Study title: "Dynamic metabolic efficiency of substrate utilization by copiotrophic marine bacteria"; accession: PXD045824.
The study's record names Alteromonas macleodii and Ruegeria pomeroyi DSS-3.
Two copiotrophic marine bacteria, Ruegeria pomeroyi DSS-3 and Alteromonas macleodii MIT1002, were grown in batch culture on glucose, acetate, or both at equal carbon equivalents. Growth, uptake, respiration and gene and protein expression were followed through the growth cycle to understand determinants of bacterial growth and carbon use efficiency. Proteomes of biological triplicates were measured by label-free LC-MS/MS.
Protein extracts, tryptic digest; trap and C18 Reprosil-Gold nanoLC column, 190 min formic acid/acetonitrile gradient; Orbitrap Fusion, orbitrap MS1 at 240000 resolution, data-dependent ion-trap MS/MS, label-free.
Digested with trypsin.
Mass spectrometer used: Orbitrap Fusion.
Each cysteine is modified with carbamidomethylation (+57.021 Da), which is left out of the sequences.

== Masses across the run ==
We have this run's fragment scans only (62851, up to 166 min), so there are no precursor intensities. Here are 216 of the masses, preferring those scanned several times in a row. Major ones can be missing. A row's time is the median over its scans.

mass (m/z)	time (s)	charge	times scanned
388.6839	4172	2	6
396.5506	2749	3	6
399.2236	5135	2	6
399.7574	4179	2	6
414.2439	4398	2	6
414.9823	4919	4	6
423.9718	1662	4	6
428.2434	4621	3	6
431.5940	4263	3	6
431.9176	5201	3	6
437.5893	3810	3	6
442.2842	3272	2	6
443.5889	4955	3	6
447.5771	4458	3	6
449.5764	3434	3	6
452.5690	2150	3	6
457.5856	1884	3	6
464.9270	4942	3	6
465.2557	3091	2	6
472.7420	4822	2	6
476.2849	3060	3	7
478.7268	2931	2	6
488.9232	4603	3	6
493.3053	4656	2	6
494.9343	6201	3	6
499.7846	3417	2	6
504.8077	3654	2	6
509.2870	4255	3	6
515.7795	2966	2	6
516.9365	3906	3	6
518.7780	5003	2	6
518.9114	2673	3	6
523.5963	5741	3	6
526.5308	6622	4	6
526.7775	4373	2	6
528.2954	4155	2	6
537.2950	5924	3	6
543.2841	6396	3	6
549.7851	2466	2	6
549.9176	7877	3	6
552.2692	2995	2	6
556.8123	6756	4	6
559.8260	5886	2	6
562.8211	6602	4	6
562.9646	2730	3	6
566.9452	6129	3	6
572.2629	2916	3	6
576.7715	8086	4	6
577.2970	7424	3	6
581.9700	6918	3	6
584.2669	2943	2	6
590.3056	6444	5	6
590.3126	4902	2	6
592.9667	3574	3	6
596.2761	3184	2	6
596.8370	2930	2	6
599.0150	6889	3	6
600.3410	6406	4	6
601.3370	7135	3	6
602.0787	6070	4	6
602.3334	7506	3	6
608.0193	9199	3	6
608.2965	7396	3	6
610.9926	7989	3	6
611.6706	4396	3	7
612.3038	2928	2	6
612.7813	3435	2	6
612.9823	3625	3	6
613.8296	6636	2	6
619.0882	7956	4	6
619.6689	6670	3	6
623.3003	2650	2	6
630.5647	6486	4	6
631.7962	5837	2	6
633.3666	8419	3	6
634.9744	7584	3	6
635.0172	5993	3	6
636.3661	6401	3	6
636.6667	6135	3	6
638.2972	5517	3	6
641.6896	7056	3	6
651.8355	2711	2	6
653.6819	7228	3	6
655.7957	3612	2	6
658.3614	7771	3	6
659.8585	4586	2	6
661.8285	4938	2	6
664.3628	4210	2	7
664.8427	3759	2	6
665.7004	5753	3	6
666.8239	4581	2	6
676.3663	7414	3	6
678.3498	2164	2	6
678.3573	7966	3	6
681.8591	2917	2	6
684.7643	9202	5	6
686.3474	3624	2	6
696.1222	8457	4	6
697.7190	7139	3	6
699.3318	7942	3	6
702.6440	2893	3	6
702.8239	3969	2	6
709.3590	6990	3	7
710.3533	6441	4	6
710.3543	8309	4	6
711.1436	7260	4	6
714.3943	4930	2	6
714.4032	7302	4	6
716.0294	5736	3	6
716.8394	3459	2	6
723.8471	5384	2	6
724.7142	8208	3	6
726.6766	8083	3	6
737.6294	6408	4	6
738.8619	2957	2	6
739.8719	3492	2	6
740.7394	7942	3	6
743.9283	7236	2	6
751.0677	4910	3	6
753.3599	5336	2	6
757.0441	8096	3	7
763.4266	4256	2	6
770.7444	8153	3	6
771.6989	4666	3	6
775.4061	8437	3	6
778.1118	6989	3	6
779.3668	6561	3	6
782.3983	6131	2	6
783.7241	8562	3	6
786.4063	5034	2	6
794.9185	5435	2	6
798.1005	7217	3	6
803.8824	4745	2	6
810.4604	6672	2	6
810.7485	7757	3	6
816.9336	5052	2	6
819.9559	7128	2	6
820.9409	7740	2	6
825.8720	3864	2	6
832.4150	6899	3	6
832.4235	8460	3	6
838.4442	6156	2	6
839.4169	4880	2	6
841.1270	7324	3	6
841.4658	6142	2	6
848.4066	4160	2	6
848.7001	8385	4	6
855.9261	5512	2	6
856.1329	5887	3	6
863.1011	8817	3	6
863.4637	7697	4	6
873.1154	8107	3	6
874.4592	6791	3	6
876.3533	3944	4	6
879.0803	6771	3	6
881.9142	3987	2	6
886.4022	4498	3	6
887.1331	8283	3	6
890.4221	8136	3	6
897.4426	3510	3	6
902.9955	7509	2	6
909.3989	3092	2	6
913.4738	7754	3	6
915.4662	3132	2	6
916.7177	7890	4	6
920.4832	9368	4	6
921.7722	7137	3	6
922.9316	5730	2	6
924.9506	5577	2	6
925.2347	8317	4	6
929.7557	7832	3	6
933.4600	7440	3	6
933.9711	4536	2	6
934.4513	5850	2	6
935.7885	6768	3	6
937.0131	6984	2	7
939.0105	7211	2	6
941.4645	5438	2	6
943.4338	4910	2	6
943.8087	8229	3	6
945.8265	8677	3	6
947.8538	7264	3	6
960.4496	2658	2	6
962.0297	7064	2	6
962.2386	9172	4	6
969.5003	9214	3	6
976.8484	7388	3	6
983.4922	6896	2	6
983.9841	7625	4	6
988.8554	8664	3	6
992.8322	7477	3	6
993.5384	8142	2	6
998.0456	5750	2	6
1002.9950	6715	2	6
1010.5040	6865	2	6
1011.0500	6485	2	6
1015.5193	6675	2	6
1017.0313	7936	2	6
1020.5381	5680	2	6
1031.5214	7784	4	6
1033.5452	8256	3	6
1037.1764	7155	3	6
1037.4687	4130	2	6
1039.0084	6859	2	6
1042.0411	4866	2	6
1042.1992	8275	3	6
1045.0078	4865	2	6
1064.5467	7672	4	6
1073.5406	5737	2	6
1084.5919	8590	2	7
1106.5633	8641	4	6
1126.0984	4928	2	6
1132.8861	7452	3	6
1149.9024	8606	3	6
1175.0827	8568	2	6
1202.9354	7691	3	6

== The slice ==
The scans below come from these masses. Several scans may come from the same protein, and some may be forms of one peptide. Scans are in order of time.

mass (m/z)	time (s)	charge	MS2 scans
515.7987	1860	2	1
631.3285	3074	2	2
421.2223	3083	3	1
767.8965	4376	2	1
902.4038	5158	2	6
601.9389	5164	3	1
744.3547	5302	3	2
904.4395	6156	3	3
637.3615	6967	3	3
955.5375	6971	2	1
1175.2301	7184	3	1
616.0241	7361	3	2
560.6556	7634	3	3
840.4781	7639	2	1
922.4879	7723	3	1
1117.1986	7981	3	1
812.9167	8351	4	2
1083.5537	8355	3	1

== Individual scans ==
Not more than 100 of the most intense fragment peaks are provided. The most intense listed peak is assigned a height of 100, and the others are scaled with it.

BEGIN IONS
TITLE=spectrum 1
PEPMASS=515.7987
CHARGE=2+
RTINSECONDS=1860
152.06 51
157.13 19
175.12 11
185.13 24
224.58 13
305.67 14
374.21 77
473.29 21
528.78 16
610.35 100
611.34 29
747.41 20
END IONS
Identified fragments: 175.12: y1 +R, 473.29: y4 +NAL, 610.35: y5 +H, 305.67: y5 2+, 747.41: y6 +H, 374.21: y6 2+, 185.13: b2 +AL, 157.13: a2
Shortlist:
- ALVHHNALR	99%
Source protein: Adenylosuccinate synthetase (purA, Q5LTU4)

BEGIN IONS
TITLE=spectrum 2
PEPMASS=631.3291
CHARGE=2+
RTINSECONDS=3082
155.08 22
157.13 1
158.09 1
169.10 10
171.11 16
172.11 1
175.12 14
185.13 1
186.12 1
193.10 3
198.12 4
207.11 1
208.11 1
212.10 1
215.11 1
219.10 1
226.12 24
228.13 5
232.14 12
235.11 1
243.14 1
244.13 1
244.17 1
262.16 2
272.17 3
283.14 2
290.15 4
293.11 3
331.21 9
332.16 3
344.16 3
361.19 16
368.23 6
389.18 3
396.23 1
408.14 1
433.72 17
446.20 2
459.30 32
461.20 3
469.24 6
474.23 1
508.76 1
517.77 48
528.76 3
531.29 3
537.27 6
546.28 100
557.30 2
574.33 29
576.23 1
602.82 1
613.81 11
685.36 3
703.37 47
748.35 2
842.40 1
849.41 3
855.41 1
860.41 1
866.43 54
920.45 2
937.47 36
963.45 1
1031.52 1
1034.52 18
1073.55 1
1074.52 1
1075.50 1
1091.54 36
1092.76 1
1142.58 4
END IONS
Identified fragments: 175.12: y1 +R, 232.14: y2 +G, 331.21: y3 +V, 459.30: y4 +K, 574.33: y5 +D, 703.37: y6 +E, 866.43: y7 +Y, 433.72: y7 2+, 937.47: y8 +A, 469.24: y8 2+, 1034.52: y9 +P, 517.77: y9 2+, 1091.54: y10 +G, 546.28: y10 2+, 602.82: y11 2+ +I, 171.11: b2 +GI, 228.13: b3 +G, 396.23: b5 +PA, 158.09: y1-NH3, 215.11: y2-NH3, 557.30: y5-NH3, 685.36: y6-H2O, 849.41: y7-NH3, 920.45: y8-NH3, 508.76: y9-H2O 2+, 1074.52: y10-NH3, 537.27: y10-H2O 2+, 368.23: a5, 155.08: int. GP, 169.10: int. PA, 207.11: int. AY-CO, 226.12: int. GPA, 235.11: int. AY, 244.13: int. DK, 293.11: int. YE, 332.16: int. PAY, 389.18: int. GPAY, 408.14: int. YED, 461.20: int. PAYE, 576.23: int. PAYED
Shortlist:
- GIGPAYEDKVGR	99%
Source protein: Adenylosuccinate synthetase (purA, Q5LTU4)

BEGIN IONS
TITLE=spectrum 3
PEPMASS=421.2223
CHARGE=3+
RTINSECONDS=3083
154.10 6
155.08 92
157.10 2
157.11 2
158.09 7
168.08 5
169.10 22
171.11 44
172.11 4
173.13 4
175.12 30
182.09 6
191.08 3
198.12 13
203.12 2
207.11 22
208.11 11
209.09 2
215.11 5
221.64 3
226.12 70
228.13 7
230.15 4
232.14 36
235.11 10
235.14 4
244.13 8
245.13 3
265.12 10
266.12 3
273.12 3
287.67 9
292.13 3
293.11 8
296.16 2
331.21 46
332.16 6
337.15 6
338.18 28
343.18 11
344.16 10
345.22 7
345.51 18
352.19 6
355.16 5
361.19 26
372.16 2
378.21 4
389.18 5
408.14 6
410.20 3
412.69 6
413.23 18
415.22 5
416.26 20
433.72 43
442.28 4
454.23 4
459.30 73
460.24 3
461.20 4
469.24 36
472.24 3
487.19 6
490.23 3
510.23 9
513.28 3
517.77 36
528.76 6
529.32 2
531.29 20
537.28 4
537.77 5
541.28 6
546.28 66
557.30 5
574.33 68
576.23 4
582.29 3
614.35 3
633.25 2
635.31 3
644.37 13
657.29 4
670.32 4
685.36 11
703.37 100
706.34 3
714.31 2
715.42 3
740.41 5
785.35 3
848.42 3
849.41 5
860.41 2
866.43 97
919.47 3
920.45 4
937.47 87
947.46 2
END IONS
Same neutral mass as scan 2, at another charge and at about the same time. The peaks in common include scan 2's y5, y6, y7, y7 2+, y8, y8 2+, y9 2+ and y10 2+.
Identified fragments: 175.12: y1 +R, 232.14: y2 +G, 331.21: y3 +V, 459.30: y4 +K, 230.15: y4 2+, 574.33: y5 +D, 287.67: y5 2+, 703.37: y6 +E, 352.19: y6 2+, 866.43: y7 +Y, 433.72: y7 2+, 937.47: y8 +A, 469.24: y8 2+, 517.77: y9 2+ +P, 345.51: y9 3+, 546.28: y10 2+ +G, 171.11: b2 +GI, 228.13: b3 +G, 157.11: y1-H2O, 158.09: y1-NH3, 215.11: y2-NH3, 442.28: y4-NH3, 221.64: y4-NH3 2+, 557.30: y5-NH3, 685.36: y6-H2O, 343.18: y6-H2O 2+, 848.42: y7-H2O, 849.41: y7-NH3, 919.47: y8-H2O, 920.45: y8-NH3, 460.24: y8-H2O 2+, 537.28: y10-H2O 2+, 537.77: y10-NH3 2+, 378.21: b5-H2O, 541.28: b6-H2O, 670.32: b7-H2O, 785.35: b8-H2O, 415.22: parent-H2O 3+, 155.08: int. GP, 157.10: int. VG, 169.10: int. PA, 207.11: int. AY-CO, 226.12: int. GPA, 235.11: int. AY, 244.13: int. DK, 265.12: int. YE-CO, 293.11: int. YE, 332.16: int. PAY, 389.18: int. GPAY, 408.14: int. YED, 461.20: int. PAYE, 472.24: int. EDKV, 576.23: int. PAYED
Shortlist:
- GIGPAYEDKVGR	99%
Source protein: Adenylosuccinate synthetase (purA, Q5LTU4)

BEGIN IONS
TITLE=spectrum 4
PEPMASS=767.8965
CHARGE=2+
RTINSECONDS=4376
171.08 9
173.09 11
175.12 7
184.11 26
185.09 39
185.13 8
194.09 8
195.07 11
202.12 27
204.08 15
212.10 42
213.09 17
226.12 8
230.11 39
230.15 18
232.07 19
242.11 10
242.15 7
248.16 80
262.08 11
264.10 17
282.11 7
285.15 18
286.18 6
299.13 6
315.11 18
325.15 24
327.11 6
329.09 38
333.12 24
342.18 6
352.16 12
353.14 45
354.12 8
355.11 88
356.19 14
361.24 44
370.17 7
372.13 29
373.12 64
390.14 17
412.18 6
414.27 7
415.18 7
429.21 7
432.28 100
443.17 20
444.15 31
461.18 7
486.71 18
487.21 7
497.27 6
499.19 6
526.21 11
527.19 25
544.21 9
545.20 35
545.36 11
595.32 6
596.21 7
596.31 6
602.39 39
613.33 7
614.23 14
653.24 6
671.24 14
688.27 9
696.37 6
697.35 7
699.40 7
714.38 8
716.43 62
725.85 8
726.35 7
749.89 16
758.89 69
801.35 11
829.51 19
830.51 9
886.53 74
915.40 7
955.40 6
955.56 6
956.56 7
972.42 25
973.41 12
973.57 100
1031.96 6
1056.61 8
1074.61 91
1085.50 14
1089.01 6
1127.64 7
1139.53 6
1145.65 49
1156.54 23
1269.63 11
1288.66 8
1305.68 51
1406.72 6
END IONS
Identified fragments: 248.16: y2 +TK, 361.24: y3 +L, 432.28: y4 +A, 545.36: y5 +I, 602.39: y6 +G, 716.43: y7 +N, 829.51: y8 +I, 886.53: y9 +G, 973.57: y10 +S, 1074.61: y11 +T, 1145.65: y12 +A, 1305.68: y13 +C, 1406.72: y14 +T, 230.11: b2 +QT, 390.14: b3 +C, 461.18: b4 +A, 230.15: y2-H2O, 414.27: y4-H2O, 699.40: y7-NH3, 955.56: y10-H2O, 1056.61: y11-H2O, 1127.64: y12-H2O, 1288.66: y13-NH3, 212.10: b2-H2O, 213.09: b2-NH3, 372.13: b3-H2O, 373.12: b3-NH3, 443.17: b4-H2O, 444.15: b4-NH3, 544.21: b5-H2O, 545.20: b5-NH3, 688.27: b7-H2O, 801.35: b8-H2O, 915.40: b9-H2O, 972.42: b10-H2O, 973.41: b10-NH3, 1085.50: b11-H2O, 1156.54: b12-H2O, 1269.63: b13-H2O, 202.12: a2, 758.89: parent-H2O 2+, 173.09: int. AT, 185.13: int. IA, 204.08: int. CA-CO, 232.07: int. CA, 242.15: int. GIA, 262.08: int. TC, 285.15: int. GIN, 286.18: int. ALT, 315.11: int. TCA-H2O, 333.12: int. TCA, 342.18: int. GING, 356.19: int. NGIA, 956.56: y10-H2O isotope
Shortlist:
- QTCATSGINGIALTK	99%
Source protein: Adenylosuccinate synthetase (purA, Q5LTU4)

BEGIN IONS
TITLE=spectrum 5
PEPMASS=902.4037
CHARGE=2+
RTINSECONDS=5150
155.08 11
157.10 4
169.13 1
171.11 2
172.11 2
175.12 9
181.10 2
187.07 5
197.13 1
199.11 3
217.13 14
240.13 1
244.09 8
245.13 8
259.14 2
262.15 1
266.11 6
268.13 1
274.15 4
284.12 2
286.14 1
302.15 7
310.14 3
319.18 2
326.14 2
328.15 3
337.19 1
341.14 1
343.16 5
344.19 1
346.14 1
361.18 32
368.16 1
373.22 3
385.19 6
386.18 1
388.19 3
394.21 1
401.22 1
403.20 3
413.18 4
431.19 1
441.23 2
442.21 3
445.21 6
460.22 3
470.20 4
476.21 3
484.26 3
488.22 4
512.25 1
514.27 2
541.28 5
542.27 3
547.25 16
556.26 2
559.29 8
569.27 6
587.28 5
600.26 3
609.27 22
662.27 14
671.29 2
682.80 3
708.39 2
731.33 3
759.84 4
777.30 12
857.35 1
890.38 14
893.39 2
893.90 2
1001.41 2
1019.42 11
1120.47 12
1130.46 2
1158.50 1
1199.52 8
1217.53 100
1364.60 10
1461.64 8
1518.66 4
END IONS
Identified fragments: 175.12: y1 +R, 361.18: y3 +GE, 476.21: y4 +D, 547.25: y5 +A, 662.27: y6 +D, 777.30: y7 +D, 890.38: y8 +L, 1019.42: y9 +E, 1120.47: y10 +T, 1217.53: y11 +P, 609.27: y11 2+, 1364.60: y12 +F, 682.80: y12 2+, 1461.64: y13 +P, 731.33: y13 2+, 1518.66: y14 +G, 759.84: y14 2+, 157.10: b2 +VG, 286.14: b3 +E, 343.16: b4 +G, 587.28: b6 +PF, 1001.41: y9-H2O, 1199.52: y11-H2O, 600.26: y11-H2O 2+, 268.13: b3-H2O, 569.27: b6-H2O, 559.29: a6, 893.39: parent-H2O 2+, 893.90: parent-NH3 2+, 155.08: int. GP, 171.11: int. PT-CO, 181.10: int. PT-H2O, 187.07: int. GE, 199.11: int. PT, 217.13: int. PF-CO, 244.09: int. GEG, 245.13: int. PF, 302.15: int. GPF, 310.14: int. PTE-H2O, 328.15: int. PTE, 341.14: int. GEGP, 431.19: int. EGPF, 441.23: int. PTEL, 556.26: int. PTELD, 671.29: int. PTELDD
Shortlist:
- VGEGPFPTELDDADGER	99%
Source protein: Adenylosuccinate synthetase (purA, Q5LTU4)

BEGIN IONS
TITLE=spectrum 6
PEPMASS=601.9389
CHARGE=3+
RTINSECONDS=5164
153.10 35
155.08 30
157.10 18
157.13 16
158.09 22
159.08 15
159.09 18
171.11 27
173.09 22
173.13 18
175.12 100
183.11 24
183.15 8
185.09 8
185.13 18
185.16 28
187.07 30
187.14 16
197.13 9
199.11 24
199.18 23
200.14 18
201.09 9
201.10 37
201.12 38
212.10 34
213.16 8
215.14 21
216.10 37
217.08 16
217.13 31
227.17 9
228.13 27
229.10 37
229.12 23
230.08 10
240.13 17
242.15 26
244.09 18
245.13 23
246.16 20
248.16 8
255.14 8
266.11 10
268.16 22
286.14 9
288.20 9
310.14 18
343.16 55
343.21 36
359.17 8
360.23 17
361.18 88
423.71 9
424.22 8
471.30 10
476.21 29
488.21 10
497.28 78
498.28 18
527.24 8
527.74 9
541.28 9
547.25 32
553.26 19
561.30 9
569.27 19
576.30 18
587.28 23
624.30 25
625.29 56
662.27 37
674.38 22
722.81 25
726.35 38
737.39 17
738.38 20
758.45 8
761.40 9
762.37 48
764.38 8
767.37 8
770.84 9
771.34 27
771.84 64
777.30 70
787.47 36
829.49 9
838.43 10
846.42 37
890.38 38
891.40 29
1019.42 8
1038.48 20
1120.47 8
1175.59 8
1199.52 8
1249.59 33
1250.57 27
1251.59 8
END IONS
The same neutral mass as scan 5, at another charge and at about the same time. The peaks in common include scan 5's y3, y4, y5, y6, y7, y8, y9 and y10.
Identified fragments: 175.12: y1 +R, 361.18: y3 +GE, 476.21: y4 +D, 547.25: y5 +A, 662.27: y6 +D, 777.30: y7 +D, 890.38: y8 +L, 1019.42: y9 +E, 1120.47: y10 +T, 157.10: b2 +VG, 286.14: b3 +E, 343.16: b4 +G, 587.28: b6 +PF, 158.09: y1-NH3, 1199.52: y11-H2O, 722.81: y13-NH3 2+, 569.27: b6-H2O, 767.37: b8-H2O, 244.09: int. GEG
Shortlist:
- VGEGPFPTELDDADGER	99%
Source protein: Adenylosuccinate synthetase (purA, Q5LTU4)

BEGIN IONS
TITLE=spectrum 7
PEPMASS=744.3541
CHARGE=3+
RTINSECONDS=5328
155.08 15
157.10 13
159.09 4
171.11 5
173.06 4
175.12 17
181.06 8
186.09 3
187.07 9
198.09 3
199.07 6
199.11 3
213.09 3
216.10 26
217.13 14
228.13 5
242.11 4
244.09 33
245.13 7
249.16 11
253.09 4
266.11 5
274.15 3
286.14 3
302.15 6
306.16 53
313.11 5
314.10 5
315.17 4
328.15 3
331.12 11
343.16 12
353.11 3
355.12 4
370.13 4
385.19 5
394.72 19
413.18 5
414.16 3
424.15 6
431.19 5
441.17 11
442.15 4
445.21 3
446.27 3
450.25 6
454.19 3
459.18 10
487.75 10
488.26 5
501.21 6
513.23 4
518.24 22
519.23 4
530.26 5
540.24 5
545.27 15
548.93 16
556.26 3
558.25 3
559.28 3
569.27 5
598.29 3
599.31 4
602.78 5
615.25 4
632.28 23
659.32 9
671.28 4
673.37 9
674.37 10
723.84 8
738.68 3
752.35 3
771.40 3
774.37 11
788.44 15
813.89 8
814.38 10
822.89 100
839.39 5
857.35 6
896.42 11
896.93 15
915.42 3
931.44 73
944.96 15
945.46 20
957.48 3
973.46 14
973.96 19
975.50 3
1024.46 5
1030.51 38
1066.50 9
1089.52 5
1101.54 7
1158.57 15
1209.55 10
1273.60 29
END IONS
Against scan 6, this peptide measures about 427.25 Da heavier. The peaks in common include scan 6's b2, b3, b4 and y1. Shifted by that mass: scan 6's y3 to 788.44 (y7 here), y6 to 1089.52 (y10 here).
Identified fragments: 175.12: y1 +R, 446.27: y4 +LGT, 788.44: y7 +GER, 394.72: y7 2+, 487.75: y9 2+ +AD, 1089.52: y10 +D, 545.27: y10 2+, 602.78: y11 2+ +D, 659.32: y12 2+ +L, 723.84: y13 2+ +E, 774.37: y14 2+ +T, 822.89: y15 2+ +P, 896.42: y16 2+ +F, 944.96: y17 2+ +P, 973.46: y18 2+ +G, 1066.50: y20 2+ +GE, 157.10: b2 +VG, 286.14: b3 +E, 343.16: b4 +G, 771.40: y7-NH3, 957.48: y9-NH3, 813.89: y15-H2O 2+, 814.38: y15-NH3 2+, 569.27: b6-H2O, 315.17: a4, 738.68: parent-NH3 3+, 244.09: int. GEG, 302.15: int. GPF, 328.15: int. PTE, 431.19: int. EGPF, 556.26: int. PTELD, 671.28: int. PTELDD, 896.93: y16 2+ isotope, 945.46: y17 2+ isotope, 973.96: y18 2+ isotope
Shortlist:
- VGEGPFPTELDDADGERLGTR	99%
Source protein: Adenylosuccinate synthetase (purA, Q5LTU4)
Probable co-eluting peptide: SQDGAVWLNPDMR, 2+, precursor 744.85. Ions: 216.10: b2, 306.16: y2, 331.12: b3, 459.18: b5, 518.24: y4, 558.25: b6, 632.28: y5, 931.44: y7, 1030.51: y8, 1101.54: y9, 1158.57: y10, 1273.60: y11

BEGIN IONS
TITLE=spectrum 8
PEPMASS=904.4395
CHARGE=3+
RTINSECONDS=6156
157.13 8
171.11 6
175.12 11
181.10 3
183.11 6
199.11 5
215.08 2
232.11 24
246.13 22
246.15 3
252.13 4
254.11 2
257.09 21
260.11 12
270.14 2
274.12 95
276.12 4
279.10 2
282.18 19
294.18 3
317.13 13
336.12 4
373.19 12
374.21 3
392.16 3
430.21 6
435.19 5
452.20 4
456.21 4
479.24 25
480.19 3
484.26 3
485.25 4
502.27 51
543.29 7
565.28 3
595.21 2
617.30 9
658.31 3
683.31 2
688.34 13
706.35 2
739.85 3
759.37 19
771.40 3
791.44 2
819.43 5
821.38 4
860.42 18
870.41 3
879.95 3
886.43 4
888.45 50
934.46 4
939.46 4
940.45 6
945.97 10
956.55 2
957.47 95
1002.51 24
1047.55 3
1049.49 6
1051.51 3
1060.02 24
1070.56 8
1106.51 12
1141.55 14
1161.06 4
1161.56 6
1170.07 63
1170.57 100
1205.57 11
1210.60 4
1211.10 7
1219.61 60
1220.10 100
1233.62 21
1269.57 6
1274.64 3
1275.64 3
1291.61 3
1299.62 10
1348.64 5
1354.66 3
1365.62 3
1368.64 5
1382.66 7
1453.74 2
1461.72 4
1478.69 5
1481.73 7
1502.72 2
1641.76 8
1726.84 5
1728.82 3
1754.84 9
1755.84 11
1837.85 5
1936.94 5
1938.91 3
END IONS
Identified fragments: 175.12: y1 +R, 246.15: y2 +A, 374.21: y3 +Q, 502.27: y4 +Q, 617.30: y5 +D, 688.34: y6 +A, 759.37: y7 +A, 860.42: y8 +T, 957.47: y9 +P, 479.24: y9 2+, 1070.56: y10 +L, 1233.62: y11 +Y, 1348.64: y12 +D, 1461.72: y13 +L, 888.45: y16 2+ +GTR, 945.97: y17 2+ +D, 1002.51: y18 2+ +L, 1060.02: y19 2+ +D, 1141.55: y20 2+ +Y, 1170.07: y21 2+ +G, 1219.61: y22 2+ +V, 1299.62: y23 2+ +C, 274.12: b2 +IC, 373.19: b3 +V, 430.21: b4 +G, 821.38: b7 +YDL, 1478.69: b13, 739.85: b13 2+, 1641.76: b14 +Y, 1754.84: b15 +L, 484.26: y4-H2O, 485.25: y4-NH3, 939.46: y9-H2O, 940.45: y9-NH3, 1051.51: y19-NH3 2+, 1161.56: y21-NH3 2+, 1210.60: y22-H2O 2+, 1211.10: y22-NH3 2+, 246.13: a2, 1726.84: a15, 171.11: int. PT-CO, 181.10: int. PT-H2O, 199.11: int. PT, 232.11: int. CV-CO, 252.13: int. PTA-H2O, 260.11: int. CV, 270.14: int. PTA, 279.10: int. YD, 317.13: int. CVG, 336.12: int. GYD, 435.19: int. VGYD, 456.21: int. PTAAD, 1170.57: y21 2+ isotope, 1220.10: y22 2+ isotope, 1755.84: b15 isotope
Shortlist:
- ICVGYDLDGTRLDYLPTAADQQAR	99%
Source protein: Adenylosuccinate synthetase (purA, Q5LTU4)

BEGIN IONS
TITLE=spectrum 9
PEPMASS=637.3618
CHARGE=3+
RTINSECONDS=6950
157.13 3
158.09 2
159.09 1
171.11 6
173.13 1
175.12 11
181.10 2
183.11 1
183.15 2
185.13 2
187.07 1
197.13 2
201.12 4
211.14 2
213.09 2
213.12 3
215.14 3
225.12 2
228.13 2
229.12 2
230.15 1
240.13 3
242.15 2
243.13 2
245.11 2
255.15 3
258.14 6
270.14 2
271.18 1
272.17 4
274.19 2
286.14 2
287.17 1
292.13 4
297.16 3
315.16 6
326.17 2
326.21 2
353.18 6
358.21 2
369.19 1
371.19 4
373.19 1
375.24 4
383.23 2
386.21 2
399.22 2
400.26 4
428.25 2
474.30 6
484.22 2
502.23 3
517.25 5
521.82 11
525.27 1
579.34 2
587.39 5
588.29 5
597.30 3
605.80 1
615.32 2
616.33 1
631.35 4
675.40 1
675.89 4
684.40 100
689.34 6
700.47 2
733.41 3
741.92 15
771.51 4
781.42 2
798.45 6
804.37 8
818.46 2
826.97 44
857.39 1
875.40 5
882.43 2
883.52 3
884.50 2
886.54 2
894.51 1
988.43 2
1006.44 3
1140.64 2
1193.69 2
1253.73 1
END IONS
Identified fragments: 175.12: y1 +R, 375.24: y3 +SL, 474.30: y4 +V, 587.39: y5 +L, 700.47: y6 +L, 771.51: y7 +A, 521.82: y9 2+ +RD, 579.34: y10 2+ +D, 684.40: y12 2+ +PI, 741.92: y13 2+ +D, 798.45: y14 2+ +L, 826.97: y15 2+ +G, 883.52: y16 2+ +L, 258.14: b3 +SGL, 315.16: b4 +G, 428.25: b5 +L, 605.80: b12 2+, 158.09: y1-NH3, 271.18: y2-NH3, 358.21: y3-NH3, 1140.64: y10-NH3, 1253.73: y11-NH3, 675.40: y12-H2O 2+, 675.89: y12-NH3 2+, 818.46: y15-NH3 2+, 240.13: b3-H2O, 297.16: b4-H2O, 525.27: b6-H2O, 597.30: b12-NH3 2+, 230.15: a3, 287.17: a4, 400.26: a5, 631.35: parent-H2O 3+, 157.13: int. AL-CO, 171.11: int. GL, 173.13: int. SL-CO, 183.11: int. SL-H2O, 183.15: int. PI-CO, 185.13: int. AL, 187.07: int. DA, 201.12: int. SL, 211.14: int. PI, 213.09: int. DP, 228.13: int. GLG, 229.12: int. LD, 286.14: int. GLD, 326.17: int. LDP, 399.22: int. LGLD
Shortlist:
- SGLGLDPIDRDALLVSLR	99%
Source protein: Adenylosuccinate synthetase (purA, Q5LTU4)

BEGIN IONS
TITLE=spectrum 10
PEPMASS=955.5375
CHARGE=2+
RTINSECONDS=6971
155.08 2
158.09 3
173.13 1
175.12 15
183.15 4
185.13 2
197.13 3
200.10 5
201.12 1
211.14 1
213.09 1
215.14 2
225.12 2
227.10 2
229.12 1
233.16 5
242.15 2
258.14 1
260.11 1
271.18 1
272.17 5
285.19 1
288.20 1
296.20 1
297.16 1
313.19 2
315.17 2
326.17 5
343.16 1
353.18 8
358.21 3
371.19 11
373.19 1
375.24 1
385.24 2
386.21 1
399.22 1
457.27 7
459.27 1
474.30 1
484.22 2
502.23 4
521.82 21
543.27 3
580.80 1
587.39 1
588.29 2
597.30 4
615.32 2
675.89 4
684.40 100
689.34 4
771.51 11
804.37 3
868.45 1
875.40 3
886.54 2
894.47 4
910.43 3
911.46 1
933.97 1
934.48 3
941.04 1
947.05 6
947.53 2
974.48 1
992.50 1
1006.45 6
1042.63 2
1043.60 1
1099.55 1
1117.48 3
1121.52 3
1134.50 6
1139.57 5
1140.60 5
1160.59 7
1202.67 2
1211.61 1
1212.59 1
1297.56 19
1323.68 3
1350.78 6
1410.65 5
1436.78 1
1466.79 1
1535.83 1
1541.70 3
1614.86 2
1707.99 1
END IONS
Same neutral mass as scan 9, at another charge and at about the same time. Shared peaks include that scan's b4, y1, y3, y4, y5, y7, y9 2+ and y12 2+.
Identified fragments: 175.12: y1 +R, 288.20: y2 +L, 375.24: y3 +S, 474.30: y4 +V, 587.39: y5 +L, 771.51: y7 +AL, 886.54: y8 +D, 1042.63: y9 +R, 521.82: y9 2+, 684.40: y12 2+ +PID, 258.14: b3 +SGL, 315.17: b4 +G, 543.27: b6 +LD, 868.45: b9 +PID, 1139.57: b11 +RD, 1323.68: b13 +AL, 1436.78: b14 +L, 1535.83: b15 +V, 158.09: y1-NH3, 271.18: y2-NH3, 358.21: y3-NH3, 1350.78: y12-NH3, 675.89: y12-NH3 2+, 297.16: b4-H2O, 597.30: b12-NH3 2+, 173.13: int. SL-CO, 183.15: int. PI-CO, 185.13: int. AL, 201.12: int. SL, 211.14: int. PI, 213.09: int. DP, 229.12: int. LD, 326.17: int. LDP, 399.22: int. LGLD
Shortlist:
- SGLGLDPIDRDALLVSLR	99%
Source protein: Adenylosuccinate synthetase (purA, Q5LTU4)

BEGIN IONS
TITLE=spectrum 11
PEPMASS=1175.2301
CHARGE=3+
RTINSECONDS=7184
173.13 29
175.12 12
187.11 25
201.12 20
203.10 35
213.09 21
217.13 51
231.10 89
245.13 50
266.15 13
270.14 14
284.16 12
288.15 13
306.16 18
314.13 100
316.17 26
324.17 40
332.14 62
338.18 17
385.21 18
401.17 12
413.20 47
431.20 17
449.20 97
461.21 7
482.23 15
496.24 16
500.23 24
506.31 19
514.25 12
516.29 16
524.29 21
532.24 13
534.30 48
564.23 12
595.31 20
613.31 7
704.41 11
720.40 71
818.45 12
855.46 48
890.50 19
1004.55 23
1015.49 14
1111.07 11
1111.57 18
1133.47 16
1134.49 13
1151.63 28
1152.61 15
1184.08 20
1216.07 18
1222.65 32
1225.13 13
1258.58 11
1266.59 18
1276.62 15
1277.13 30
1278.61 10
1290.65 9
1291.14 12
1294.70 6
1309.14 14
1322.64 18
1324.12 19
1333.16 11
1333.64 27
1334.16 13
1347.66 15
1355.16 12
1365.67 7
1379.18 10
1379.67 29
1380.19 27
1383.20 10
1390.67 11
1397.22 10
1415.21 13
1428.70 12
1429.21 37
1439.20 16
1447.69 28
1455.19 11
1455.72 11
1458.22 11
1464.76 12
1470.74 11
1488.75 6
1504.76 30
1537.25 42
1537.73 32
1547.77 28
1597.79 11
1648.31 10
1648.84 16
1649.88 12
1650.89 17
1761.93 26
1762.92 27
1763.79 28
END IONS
Identified fragments: 449.20: y4, 564.23: y5 +D, 1333.64: y24 2+, 1447.69: y26 2+ +ID, 514.25: b4, 855.46: b7 +LID, 1015.49: b8 +C, 1322.64: b23 2+, 1379.18: b24 2+ +L, 1428.70: b25 2+ +V, 431.20: y4-H2O, 1464.76: b13-CH4SO, 1597.79: b14-H2O, 1470.74: b26-NH3 2+, 1429.21: b25 2+ isotope
Shortlist:
- RVEELIDCPVAM[Oxidation]VSTSPEREDTILVTDPFAD at M+3	80%
Source protein: Adenylosuccinate synthetase (purA, Q5LTU4), if the peptide is right

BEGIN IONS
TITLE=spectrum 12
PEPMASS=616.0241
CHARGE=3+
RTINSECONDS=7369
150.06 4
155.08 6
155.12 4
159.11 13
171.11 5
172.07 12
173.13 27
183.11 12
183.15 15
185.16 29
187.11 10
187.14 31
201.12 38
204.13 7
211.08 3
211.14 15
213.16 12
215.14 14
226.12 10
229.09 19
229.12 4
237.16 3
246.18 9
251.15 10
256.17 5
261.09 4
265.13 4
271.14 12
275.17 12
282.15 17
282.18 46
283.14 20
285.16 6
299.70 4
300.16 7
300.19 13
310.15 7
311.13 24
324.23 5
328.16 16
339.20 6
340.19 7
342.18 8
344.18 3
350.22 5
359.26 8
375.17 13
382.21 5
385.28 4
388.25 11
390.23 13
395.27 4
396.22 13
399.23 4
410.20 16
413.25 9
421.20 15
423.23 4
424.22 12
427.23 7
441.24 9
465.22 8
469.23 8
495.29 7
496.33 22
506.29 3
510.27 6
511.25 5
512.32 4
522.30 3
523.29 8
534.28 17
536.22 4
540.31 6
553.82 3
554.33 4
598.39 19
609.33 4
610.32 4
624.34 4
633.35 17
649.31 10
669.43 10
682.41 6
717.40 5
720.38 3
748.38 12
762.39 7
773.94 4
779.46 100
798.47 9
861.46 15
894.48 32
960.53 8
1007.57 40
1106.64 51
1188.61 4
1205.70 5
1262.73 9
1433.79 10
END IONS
Identified fragments: 246.18: y2 +VK, 359.26: y3 +L, 496.33: y4 +H, 682.41: y5 +W, 779.46: y6 +P, 390.23: y6 2+, 894.48: y7 +D, 1007.57: y8 +L, 1106.64: y9 +V, 553.82: y9 2+, 1205.70: y10 +V, 1262.73: y11 +G, 1433.79: y13 +GN, 717.40: y13 2+, 773.94: y14 2+ +I, 201.12: b2 +LS, 300.19: b3 +V, 183.11: b2-H2O, 282.18: b3-H2O, 624.34: b7-NH3, 173.13: a2, 229.09: int. GNG, 256.17: int. GVV, 271.14: int. NGV, 285.16: int. IGN, 342.18: int. IGNG, 350.22: int. HLV, 421.20: int. PWH, 534.28: int. PWHL, 536.22: int. DPWH, 633.35: int. PWHLV, 554.33: y9 2+ isotope
Shortlist:
- LSVIGNGVVLDPWHLVK	99%
Source protein: Adenylosuccinate synthetase (purA, Q5LTU4)
Probable co-eluting peptide: TIETPLEEMEAPILAGK, 3+, precursor 614.66. Ions: 204.13: y2, 215.14: b2, 275.17: y3, 344.18: b3, 388.25: y4, 598.39: y6, 669.43: y7, 798.47: y8

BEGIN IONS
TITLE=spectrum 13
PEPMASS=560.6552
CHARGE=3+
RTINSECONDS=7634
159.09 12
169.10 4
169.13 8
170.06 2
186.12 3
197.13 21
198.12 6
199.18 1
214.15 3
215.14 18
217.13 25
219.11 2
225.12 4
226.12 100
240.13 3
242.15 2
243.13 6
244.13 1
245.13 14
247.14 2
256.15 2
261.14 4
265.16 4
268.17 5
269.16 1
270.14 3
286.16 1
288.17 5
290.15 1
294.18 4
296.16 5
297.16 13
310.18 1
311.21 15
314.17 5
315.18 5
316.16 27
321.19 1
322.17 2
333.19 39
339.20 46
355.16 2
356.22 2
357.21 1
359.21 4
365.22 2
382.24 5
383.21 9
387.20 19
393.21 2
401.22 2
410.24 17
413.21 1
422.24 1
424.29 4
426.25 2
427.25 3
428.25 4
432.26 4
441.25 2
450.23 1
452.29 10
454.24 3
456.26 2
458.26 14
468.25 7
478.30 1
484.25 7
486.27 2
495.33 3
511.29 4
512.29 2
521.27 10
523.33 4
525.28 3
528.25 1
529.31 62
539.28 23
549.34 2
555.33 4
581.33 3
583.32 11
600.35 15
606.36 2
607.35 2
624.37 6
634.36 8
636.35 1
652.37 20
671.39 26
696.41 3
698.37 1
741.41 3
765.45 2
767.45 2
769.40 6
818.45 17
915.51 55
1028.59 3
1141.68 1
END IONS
Identified fragments: 333.19: y2 +WK, 432.26: y3 +V, 529.31: y4 +P, 265.16: y4 2+, 600.35: y5 +A, 671.39: y6 +A, 818.45: y7 +F, 915.51: y8 +P, 458.26: y8 2+, 1028.59: y9 +L, 1141.68: y10 +I, 243.13: b2 +EI, 314.17: b3 +A, 539.28: b5 +PQ, 652.37: b6 +I, 765.45: b7 +L, 315.18: y2-H2O, 316.16: y2-NH3, 512.29: y4-NH3, 583.32: y5-NH3, 401.22: y7-NH3 2+, 767.45: y14-NH3 2+, 225.12: b2-H2O, 296.16: b3-H2O, 393.21: b4-H2O, 521.27: b5-H2O, 634.36: b6-H2O, 215.14: a2, 624.37: a6, 169.10: int. AP, 169.13: int. PV-CO, 197.13: int. PV, 198.12: int. PQ-CO, 214.15: int. QI-CO, 217.13: int. PF-CO, 219.11: int. FA, 226.12: int. PQ, 240.13: int. AAP, 242.15: int. QI, 245.13: int. PF, 268.17: int. APV, 286.16: int. VW, 290.15: int. FAA, 297.16: int. APQ, 339.20: int. PQI, 383.21: int. PVW, 387.20: int. PFAA, 410.24: int. IAPQ, 452.29: int. PQIL, 454.24: int. APVW, 484.25: int. PFAAP, 549.34: int. PQILP, 696.41: int. PQILPF, 159.09: imm W
Shortlist:
- EIAPQILPFAAPVWK	99%
Source protein: Adenylosuccinate synthetase (purA, Q5LTU4)

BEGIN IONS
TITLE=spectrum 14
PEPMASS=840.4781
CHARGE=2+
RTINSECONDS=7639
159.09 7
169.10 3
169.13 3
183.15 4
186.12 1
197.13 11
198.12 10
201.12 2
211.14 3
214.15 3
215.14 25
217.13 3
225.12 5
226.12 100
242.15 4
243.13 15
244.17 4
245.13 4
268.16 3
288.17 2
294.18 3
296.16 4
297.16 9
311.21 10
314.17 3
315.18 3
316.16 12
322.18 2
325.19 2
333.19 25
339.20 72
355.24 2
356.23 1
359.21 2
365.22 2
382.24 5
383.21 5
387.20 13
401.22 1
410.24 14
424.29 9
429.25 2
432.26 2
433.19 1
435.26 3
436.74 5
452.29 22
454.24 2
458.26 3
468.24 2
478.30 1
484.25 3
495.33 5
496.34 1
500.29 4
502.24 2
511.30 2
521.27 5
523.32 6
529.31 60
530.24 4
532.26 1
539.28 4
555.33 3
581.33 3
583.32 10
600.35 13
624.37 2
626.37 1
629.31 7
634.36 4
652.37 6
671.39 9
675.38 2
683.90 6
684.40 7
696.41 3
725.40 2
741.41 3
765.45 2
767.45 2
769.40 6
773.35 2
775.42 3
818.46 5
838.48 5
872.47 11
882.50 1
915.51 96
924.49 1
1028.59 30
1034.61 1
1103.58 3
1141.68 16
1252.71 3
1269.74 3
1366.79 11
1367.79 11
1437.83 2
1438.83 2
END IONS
The same neutral mass as scan 13, at another charge and at about the same time. The peaks in common include scan 13's y4, y5, y6, y7, y8, y8 2+, y9 and y10.
Identified fragments: 333.19: y2 +WK, 432.26: y3 +V, 529.31: y4 +P, 600.35: y5 +A, 671.39: y6 +A, 818.46: y7 +F, 915.51: y8 +P, 458.26: y8 2+, 1028.59: y9 +L, 1141.68: y10 +I, 1269.74: y11 +Q, 1366.79: y12 +P, 683.90: y12 2+, 1437.83: y13 +A, 243.13: b2 +EI, 314.17: b3 +A, 539.28: b5 +PQ, 652.37: b6 +I, 765.45: b7 +L, 315.18: y2-H2O, 316.16: y2-NH3, 511.30: y4-H2O, 583.32: y5-NH3, 401.22: y7-NH3 2+, 1252.71: y11-NH3, 675.38: y12-NH3 2+, 767.45: y14-NH3 2+, 225.12: b2-H2O, 296.16: b3-H2O, 521.27: b5-H2O, 634.36: b6-H2O, 215.14: a2, 624.37: a6, 169.10: int. AP, 169.13: int. PV-CO, 183.15: int. LP-CO, 197.13: int. PV, 198.12: int. PQ-CO, 211.14: int. LP, 214.15: int. QI-CO, 217.13: int. PF-CO, 226.12: int. PQ, 242.15: int. QI, 245.13: int. PF, 268.16: int. APV, 297.16: int. APQ, 339.20: int. PQI, 383.21: int. PVW, 387.20: int. PFAA, 410.24: int. IAPQ, 429.25: int. LPFA, 452.29: int. PQIL, 484.25: int. PFAAP, 696.41: int. PQILPF, 159.09: imm W, 684.40: y12 2+ isotope, 1367.79: y12 isotope, 1438.83: y13 isotope
Shortlist:
- EIAPQILPFAAPVWK	99%
Source protein: Adenylosuccinate synthetase (purA, Q5LTU4)

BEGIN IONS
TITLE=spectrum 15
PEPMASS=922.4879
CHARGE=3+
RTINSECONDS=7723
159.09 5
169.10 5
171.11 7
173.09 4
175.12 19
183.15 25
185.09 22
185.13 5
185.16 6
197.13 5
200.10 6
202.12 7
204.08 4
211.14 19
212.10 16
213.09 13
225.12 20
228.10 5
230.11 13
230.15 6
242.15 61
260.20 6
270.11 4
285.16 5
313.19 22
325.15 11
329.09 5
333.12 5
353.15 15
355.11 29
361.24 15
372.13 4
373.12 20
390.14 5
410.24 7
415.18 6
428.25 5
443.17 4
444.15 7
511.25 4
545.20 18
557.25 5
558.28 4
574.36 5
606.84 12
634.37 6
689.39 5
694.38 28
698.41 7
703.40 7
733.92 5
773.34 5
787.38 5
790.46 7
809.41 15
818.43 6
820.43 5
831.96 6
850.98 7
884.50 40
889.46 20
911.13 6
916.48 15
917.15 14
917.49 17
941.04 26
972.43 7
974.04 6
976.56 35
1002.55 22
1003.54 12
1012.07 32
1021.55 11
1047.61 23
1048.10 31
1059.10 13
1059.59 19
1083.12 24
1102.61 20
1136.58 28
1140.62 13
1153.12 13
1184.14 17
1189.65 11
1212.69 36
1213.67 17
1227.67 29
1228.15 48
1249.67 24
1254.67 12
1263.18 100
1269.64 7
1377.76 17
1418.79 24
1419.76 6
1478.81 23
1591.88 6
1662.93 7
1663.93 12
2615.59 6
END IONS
Compared with scan 4, the neutral mass is about 1230.66 Da heavier. Shared peaks include scan 4's b2 and b3. Shifted by that mass: that scan's y2 to 1478.81 (y13 here), y3 to 1591.88 (y14 here), y4 to 1662.93 (y15 here).
Identified fragments: 260.20: y2 +LK, 361.24: y3 +T, 694.38: y6 +GFE, 809.41: y7 +D, 1021.55: y9 +VL, 1136.58: y10 +D, 1249.67: y11 +L, 1377.76: y12 +K, 689.39: y12 2+, 1478.81: y13 +T, 1591.88: y14 +L, 1662.93: y15 +A, 831.96: y15 2+, 974.04: y18 2+ +NGI, 1059.10: y20 2+ +GI, 1102.61: y21 2+ +S, 1153.12: y22 2+ +T, 230.11: b2 +QT, 390.14: b3 +C, 1003.54: y9-H2O, 212.10: b2-H2O, 213.09: b2-NH3, 372.13: b3-H2O, 373.12: b3-NH3, 443.17: b4-H2O, 444.15: b4-NH3, 545.20: b5-NH3, 972.43: b10-H2O, 1269.64: b13-H2O, 202.12: a2, 916.48: parent-H2O 3+, 242.15: int. GIA, 285.16: int. GIN, 333.12: int. TCA, 1059.59: y20 2+ isotope, 1663.93: y15 isotope
Shortlist:
- QTCATSGINGIALTKLDVLDGFETLK	99%
Source protein: Adenylosuccinate synthetase (purA, Q5LTU4)
Probable co-eluting peptide: WKGDIESFAGTSAGFPIIADEGLAVSK, 3+, precursor 922.81. Ions: 574.36: y6, 889.46: y9, 1002.55: y10, 1212.69: y12

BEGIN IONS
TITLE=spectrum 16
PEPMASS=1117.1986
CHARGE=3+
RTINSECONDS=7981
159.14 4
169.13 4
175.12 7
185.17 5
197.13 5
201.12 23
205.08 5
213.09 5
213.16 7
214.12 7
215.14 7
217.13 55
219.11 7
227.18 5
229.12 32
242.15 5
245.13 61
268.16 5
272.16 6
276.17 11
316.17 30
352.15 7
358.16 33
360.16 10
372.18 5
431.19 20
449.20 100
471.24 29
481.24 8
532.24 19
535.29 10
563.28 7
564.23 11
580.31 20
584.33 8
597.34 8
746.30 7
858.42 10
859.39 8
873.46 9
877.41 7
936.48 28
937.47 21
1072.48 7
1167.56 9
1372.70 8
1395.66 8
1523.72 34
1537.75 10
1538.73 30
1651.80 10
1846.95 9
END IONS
Identified fragments: 205.08: y2 +AD, 352.15: y3 +F, 449.20: y4 +P, 564.23: y5 +D, 229.12: b2 +VE, 358.16: b3 +E, 471.24: b4 +L, 584.33: b5 +I, 859.39: b7 +DC, 431.19: y4-H2O, 201.12: a2, 268.16: int. PVA, 316.17: int. PFA, 360.16: int. DPF, 372.18: int. EEL
Shortlist:
- VEELIDCPVAMVSTSPEREDTILVTDPFAD at M+1	90%
Source protein: Adenylosuccinate synthetase (purA, Q5LTU4)

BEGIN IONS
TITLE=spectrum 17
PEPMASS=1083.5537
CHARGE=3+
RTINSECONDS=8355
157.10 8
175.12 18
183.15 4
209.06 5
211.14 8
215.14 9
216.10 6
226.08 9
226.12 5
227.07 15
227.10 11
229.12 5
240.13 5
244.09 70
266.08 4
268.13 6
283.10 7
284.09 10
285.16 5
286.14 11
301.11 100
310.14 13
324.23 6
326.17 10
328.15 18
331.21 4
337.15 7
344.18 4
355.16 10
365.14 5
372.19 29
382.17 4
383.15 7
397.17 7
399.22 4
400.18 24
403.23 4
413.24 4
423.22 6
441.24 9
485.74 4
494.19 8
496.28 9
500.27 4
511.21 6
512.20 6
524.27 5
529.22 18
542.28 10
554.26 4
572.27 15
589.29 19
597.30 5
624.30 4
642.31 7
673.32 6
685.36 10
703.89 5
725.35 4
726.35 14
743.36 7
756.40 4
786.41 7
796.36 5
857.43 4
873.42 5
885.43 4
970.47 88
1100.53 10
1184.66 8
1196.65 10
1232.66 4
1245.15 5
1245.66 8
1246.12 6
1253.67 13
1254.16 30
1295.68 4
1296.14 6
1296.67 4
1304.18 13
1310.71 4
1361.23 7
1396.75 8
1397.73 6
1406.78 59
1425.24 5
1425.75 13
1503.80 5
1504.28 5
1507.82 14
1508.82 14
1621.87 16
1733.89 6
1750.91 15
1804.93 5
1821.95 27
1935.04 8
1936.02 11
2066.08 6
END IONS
Identified fragments: 175.12: y1 +R, 403.23: y3 +LD, 589.29: y5 +GE, 726.35: y6 +H, 873.42: y7 +F, 970.47: y8 +P, 485.74: y8 2+, 542.28: y9 2+ +L, 1196.65: y10 +I, 1406.78: y12 +PL, 703.89: y12 2+, 1507.82: y13 +T, 1621.87: y14 +N, 1750.91: y15 +E, 1821.95: y16 +A, 1935.04: y17 +I, 2066.08: y18 +M, 1304.18: y23 2+, 1425.24: y25 2+ +EI, 244.09: b2 +DQ, 301.11: b3 +G, 400.18: b4 +V, 529.22: b5 +E, 642.31: b6 +I, 743.36: b7 +T, 572.27: y5-NH3, 1733.89: y15-NH3, 1804.93: y16-NH3, 1245.15: y22-NH3 2+, 226.08: b2-H2O, 227.07: b2-NH3, 283.10: b3-H2O, 284.09: b3-NH3, 382.17: b4-H2O, 383.15: b4-NH3, 511.21: b5-H2O, 512.20: b5-NH3, 624.30: b6-H2O, 725.35: b7-H2O, 216.10: a2, 372.19: a4, 157.10: int. GV, 183.15: int. PL-CO, 211.14: int. PL, 215.14: int. IT, 227.10: int. PE, 229.12: int. VE, 268.13: int. GVE-H2O, 285.16: int. QGV, 286.14: int. GVE, 310.14: int. TPE-H2O, 324.23: int. PLI, 326.17: int. EIT-H2O, 328.15: int. TPE, 344.18: int. EIT, 399.22: int. GVEI, 441.24: int. EITP, 685.36: int. PETLMI, 1245.66: y22-NH3 2+ isotope, 1425.75: y25 2+ isotope, 1508.82: y13 isotope
Shortlist:
- DQGVEITPETLMIAENTPLILPFHGELDR	99%
Source protein: Adenylosuccinate synthetase (purA, Q5LTU4)

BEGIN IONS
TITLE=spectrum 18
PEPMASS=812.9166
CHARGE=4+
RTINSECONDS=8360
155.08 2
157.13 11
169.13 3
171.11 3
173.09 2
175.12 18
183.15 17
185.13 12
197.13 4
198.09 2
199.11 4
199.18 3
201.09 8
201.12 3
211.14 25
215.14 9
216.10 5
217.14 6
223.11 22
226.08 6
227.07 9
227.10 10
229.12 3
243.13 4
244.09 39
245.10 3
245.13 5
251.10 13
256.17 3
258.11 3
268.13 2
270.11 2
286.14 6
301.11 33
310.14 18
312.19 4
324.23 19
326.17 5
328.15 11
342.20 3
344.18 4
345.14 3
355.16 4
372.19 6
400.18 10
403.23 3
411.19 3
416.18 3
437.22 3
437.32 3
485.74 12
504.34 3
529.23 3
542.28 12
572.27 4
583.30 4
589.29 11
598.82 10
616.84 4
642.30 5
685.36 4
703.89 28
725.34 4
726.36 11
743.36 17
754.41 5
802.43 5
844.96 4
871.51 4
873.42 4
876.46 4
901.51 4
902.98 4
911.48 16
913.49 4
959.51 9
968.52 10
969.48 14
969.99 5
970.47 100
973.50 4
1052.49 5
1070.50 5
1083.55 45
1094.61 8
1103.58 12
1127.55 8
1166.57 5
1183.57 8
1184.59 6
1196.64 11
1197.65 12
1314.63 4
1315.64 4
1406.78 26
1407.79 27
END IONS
Same neutral mass as scan 17, in a different charge state and at about the same time. Shared peaks include that scan's y6, y7, y8, y8 2+, y9 2+, y10, y12 and y12 2+.
Identified fragments: 175.12: y1 +R, 403.23: y3 +LD, 589.29: y5 +GE, 726.36: y6 +H, 873.42: y7 +F, 437.22: y7 2+, 970.47: y8 +P, 485.74: y8 2+, 1083.55: y9 +L, 542.28: y9 2+, 1196.64: y10 +I, 598.82: y10 2+, 1406.78: y12 +PL, 703.89: y12 2+, 754.41: y13 2+ +T, 911.48: y16 2+ +AEN, 244.09: b2 +DQ, 301.11: b3 +G, 400.18: b4 +V, 529.23: b5 +E, 642.30: b6 +I, 743.36: b7 +T, 1070.50: b10 +PET, 1183.57: b11 +L, 1314.63: b12 +M, 572.27: y5-NH3, 286.14: y5-H2O 2+, 355.16: y6-NH3 2+, 802.43: y14-H2O 2+, 902.98: y16-NH3 2+, 959.51: y17-NH3 2+, 226.08: b2-H2O, 227.07: b2-NH3, 725.34: b7-H2O, 1052.49: b10-H2O, 1166.57: b11-NH3, 216.10: a2, 372.19: a4, 157.13: int. IA-CO, 171.11: int. TP-CO, 173.09: int. AE-CO, 183.15: int. PL-CO, 185.13: int. IA, 197.13: int. IT-H2O, 199.11: int. TP, 201.09: int. AE, 201.12: int. VE-CO, 211.14: int. PL, 215.14: int. IT, 217.14: int. LM-CO, 227.10: int. PE, 229.12: int. VE, 243.13: int. EI, 245.13: int. LM, 310.14: int. TPE-H2O, 312.19: int. ITP, 324.23: int. PLI, 328.15: int. TPE, 342.20: int. VEI, 345.14: int. ENT, 685.36: int. PETLMI, 1197.65: y10 isotope, 1315.64: b12 isotope, 1407.79: y12 isotope
Shortlist:
- DQGVEITPETLMIAENTPLILPFHGELDR	99%
Source protein: Adenylosuccinate synthetase (purA, Q5LTU4)

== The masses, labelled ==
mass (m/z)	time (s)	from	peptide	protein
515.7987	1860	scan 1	ALVHHNALR	purA
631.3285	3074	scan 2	GIGPAYEDKVGR	purA
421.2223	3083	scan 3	GIGPAYEDKVGR	purA
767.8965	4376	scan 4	QTCATSGINGIALTK	purA
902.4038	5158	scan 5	VGEGPFPTELDDADGER	purA
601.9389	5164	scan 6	VGEGPFPTELDDADGER	purA
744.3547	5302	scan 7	VGEGPFPTELDDADGERLGTR	purA
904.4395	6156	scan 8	ICVGYDLDGTRLDYLPTAADQQAR	purA
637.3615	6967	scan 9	SGLGLDPIDRDALLVSLR	purA
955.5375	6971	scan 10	SGLGLDPIDRDALLVSLR	purA
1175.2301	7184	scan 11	RVEELIDCPVAM[Oxidation]VSTSPEREDTILVTDPFAD at M+3 (uncertain)	purA, if the peptide is right
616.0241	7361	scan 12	LSVIGNGVVLDPWHLVK	purA
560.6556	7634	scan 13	EIAPQILPFAAPVWK	purA
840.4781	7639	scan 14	EIAPQILPFAAPVWK	purA
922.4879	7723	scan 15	QTCATSGINGIALTKLDVLDGFETLK	purA
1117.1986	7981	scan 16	VEELIDCPVAMVSTSPEREDTILVTDPFAD at M+1	purA
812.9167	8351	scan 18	DQGVEITPETLMIAENTPLILPFHGELDR	purA
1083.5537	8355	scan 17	DQGVEITPETLMIAENTPLILPFHGELDR	purA

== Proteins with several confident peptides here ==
- Scans 1, 2, 3, 4, 5, 6, 7, 8, 9, 10, 12, 13, 14, 15, 16, 17 and 18: 12 peptides of Adenylosuccinate synthetase (purA, Q5LTU4). These scans cover residues 65-81, 88-116, 133-144, 165-206, 273-293, 317-366 and 401-430 of its 430 residues. Scan 11 may belong here too.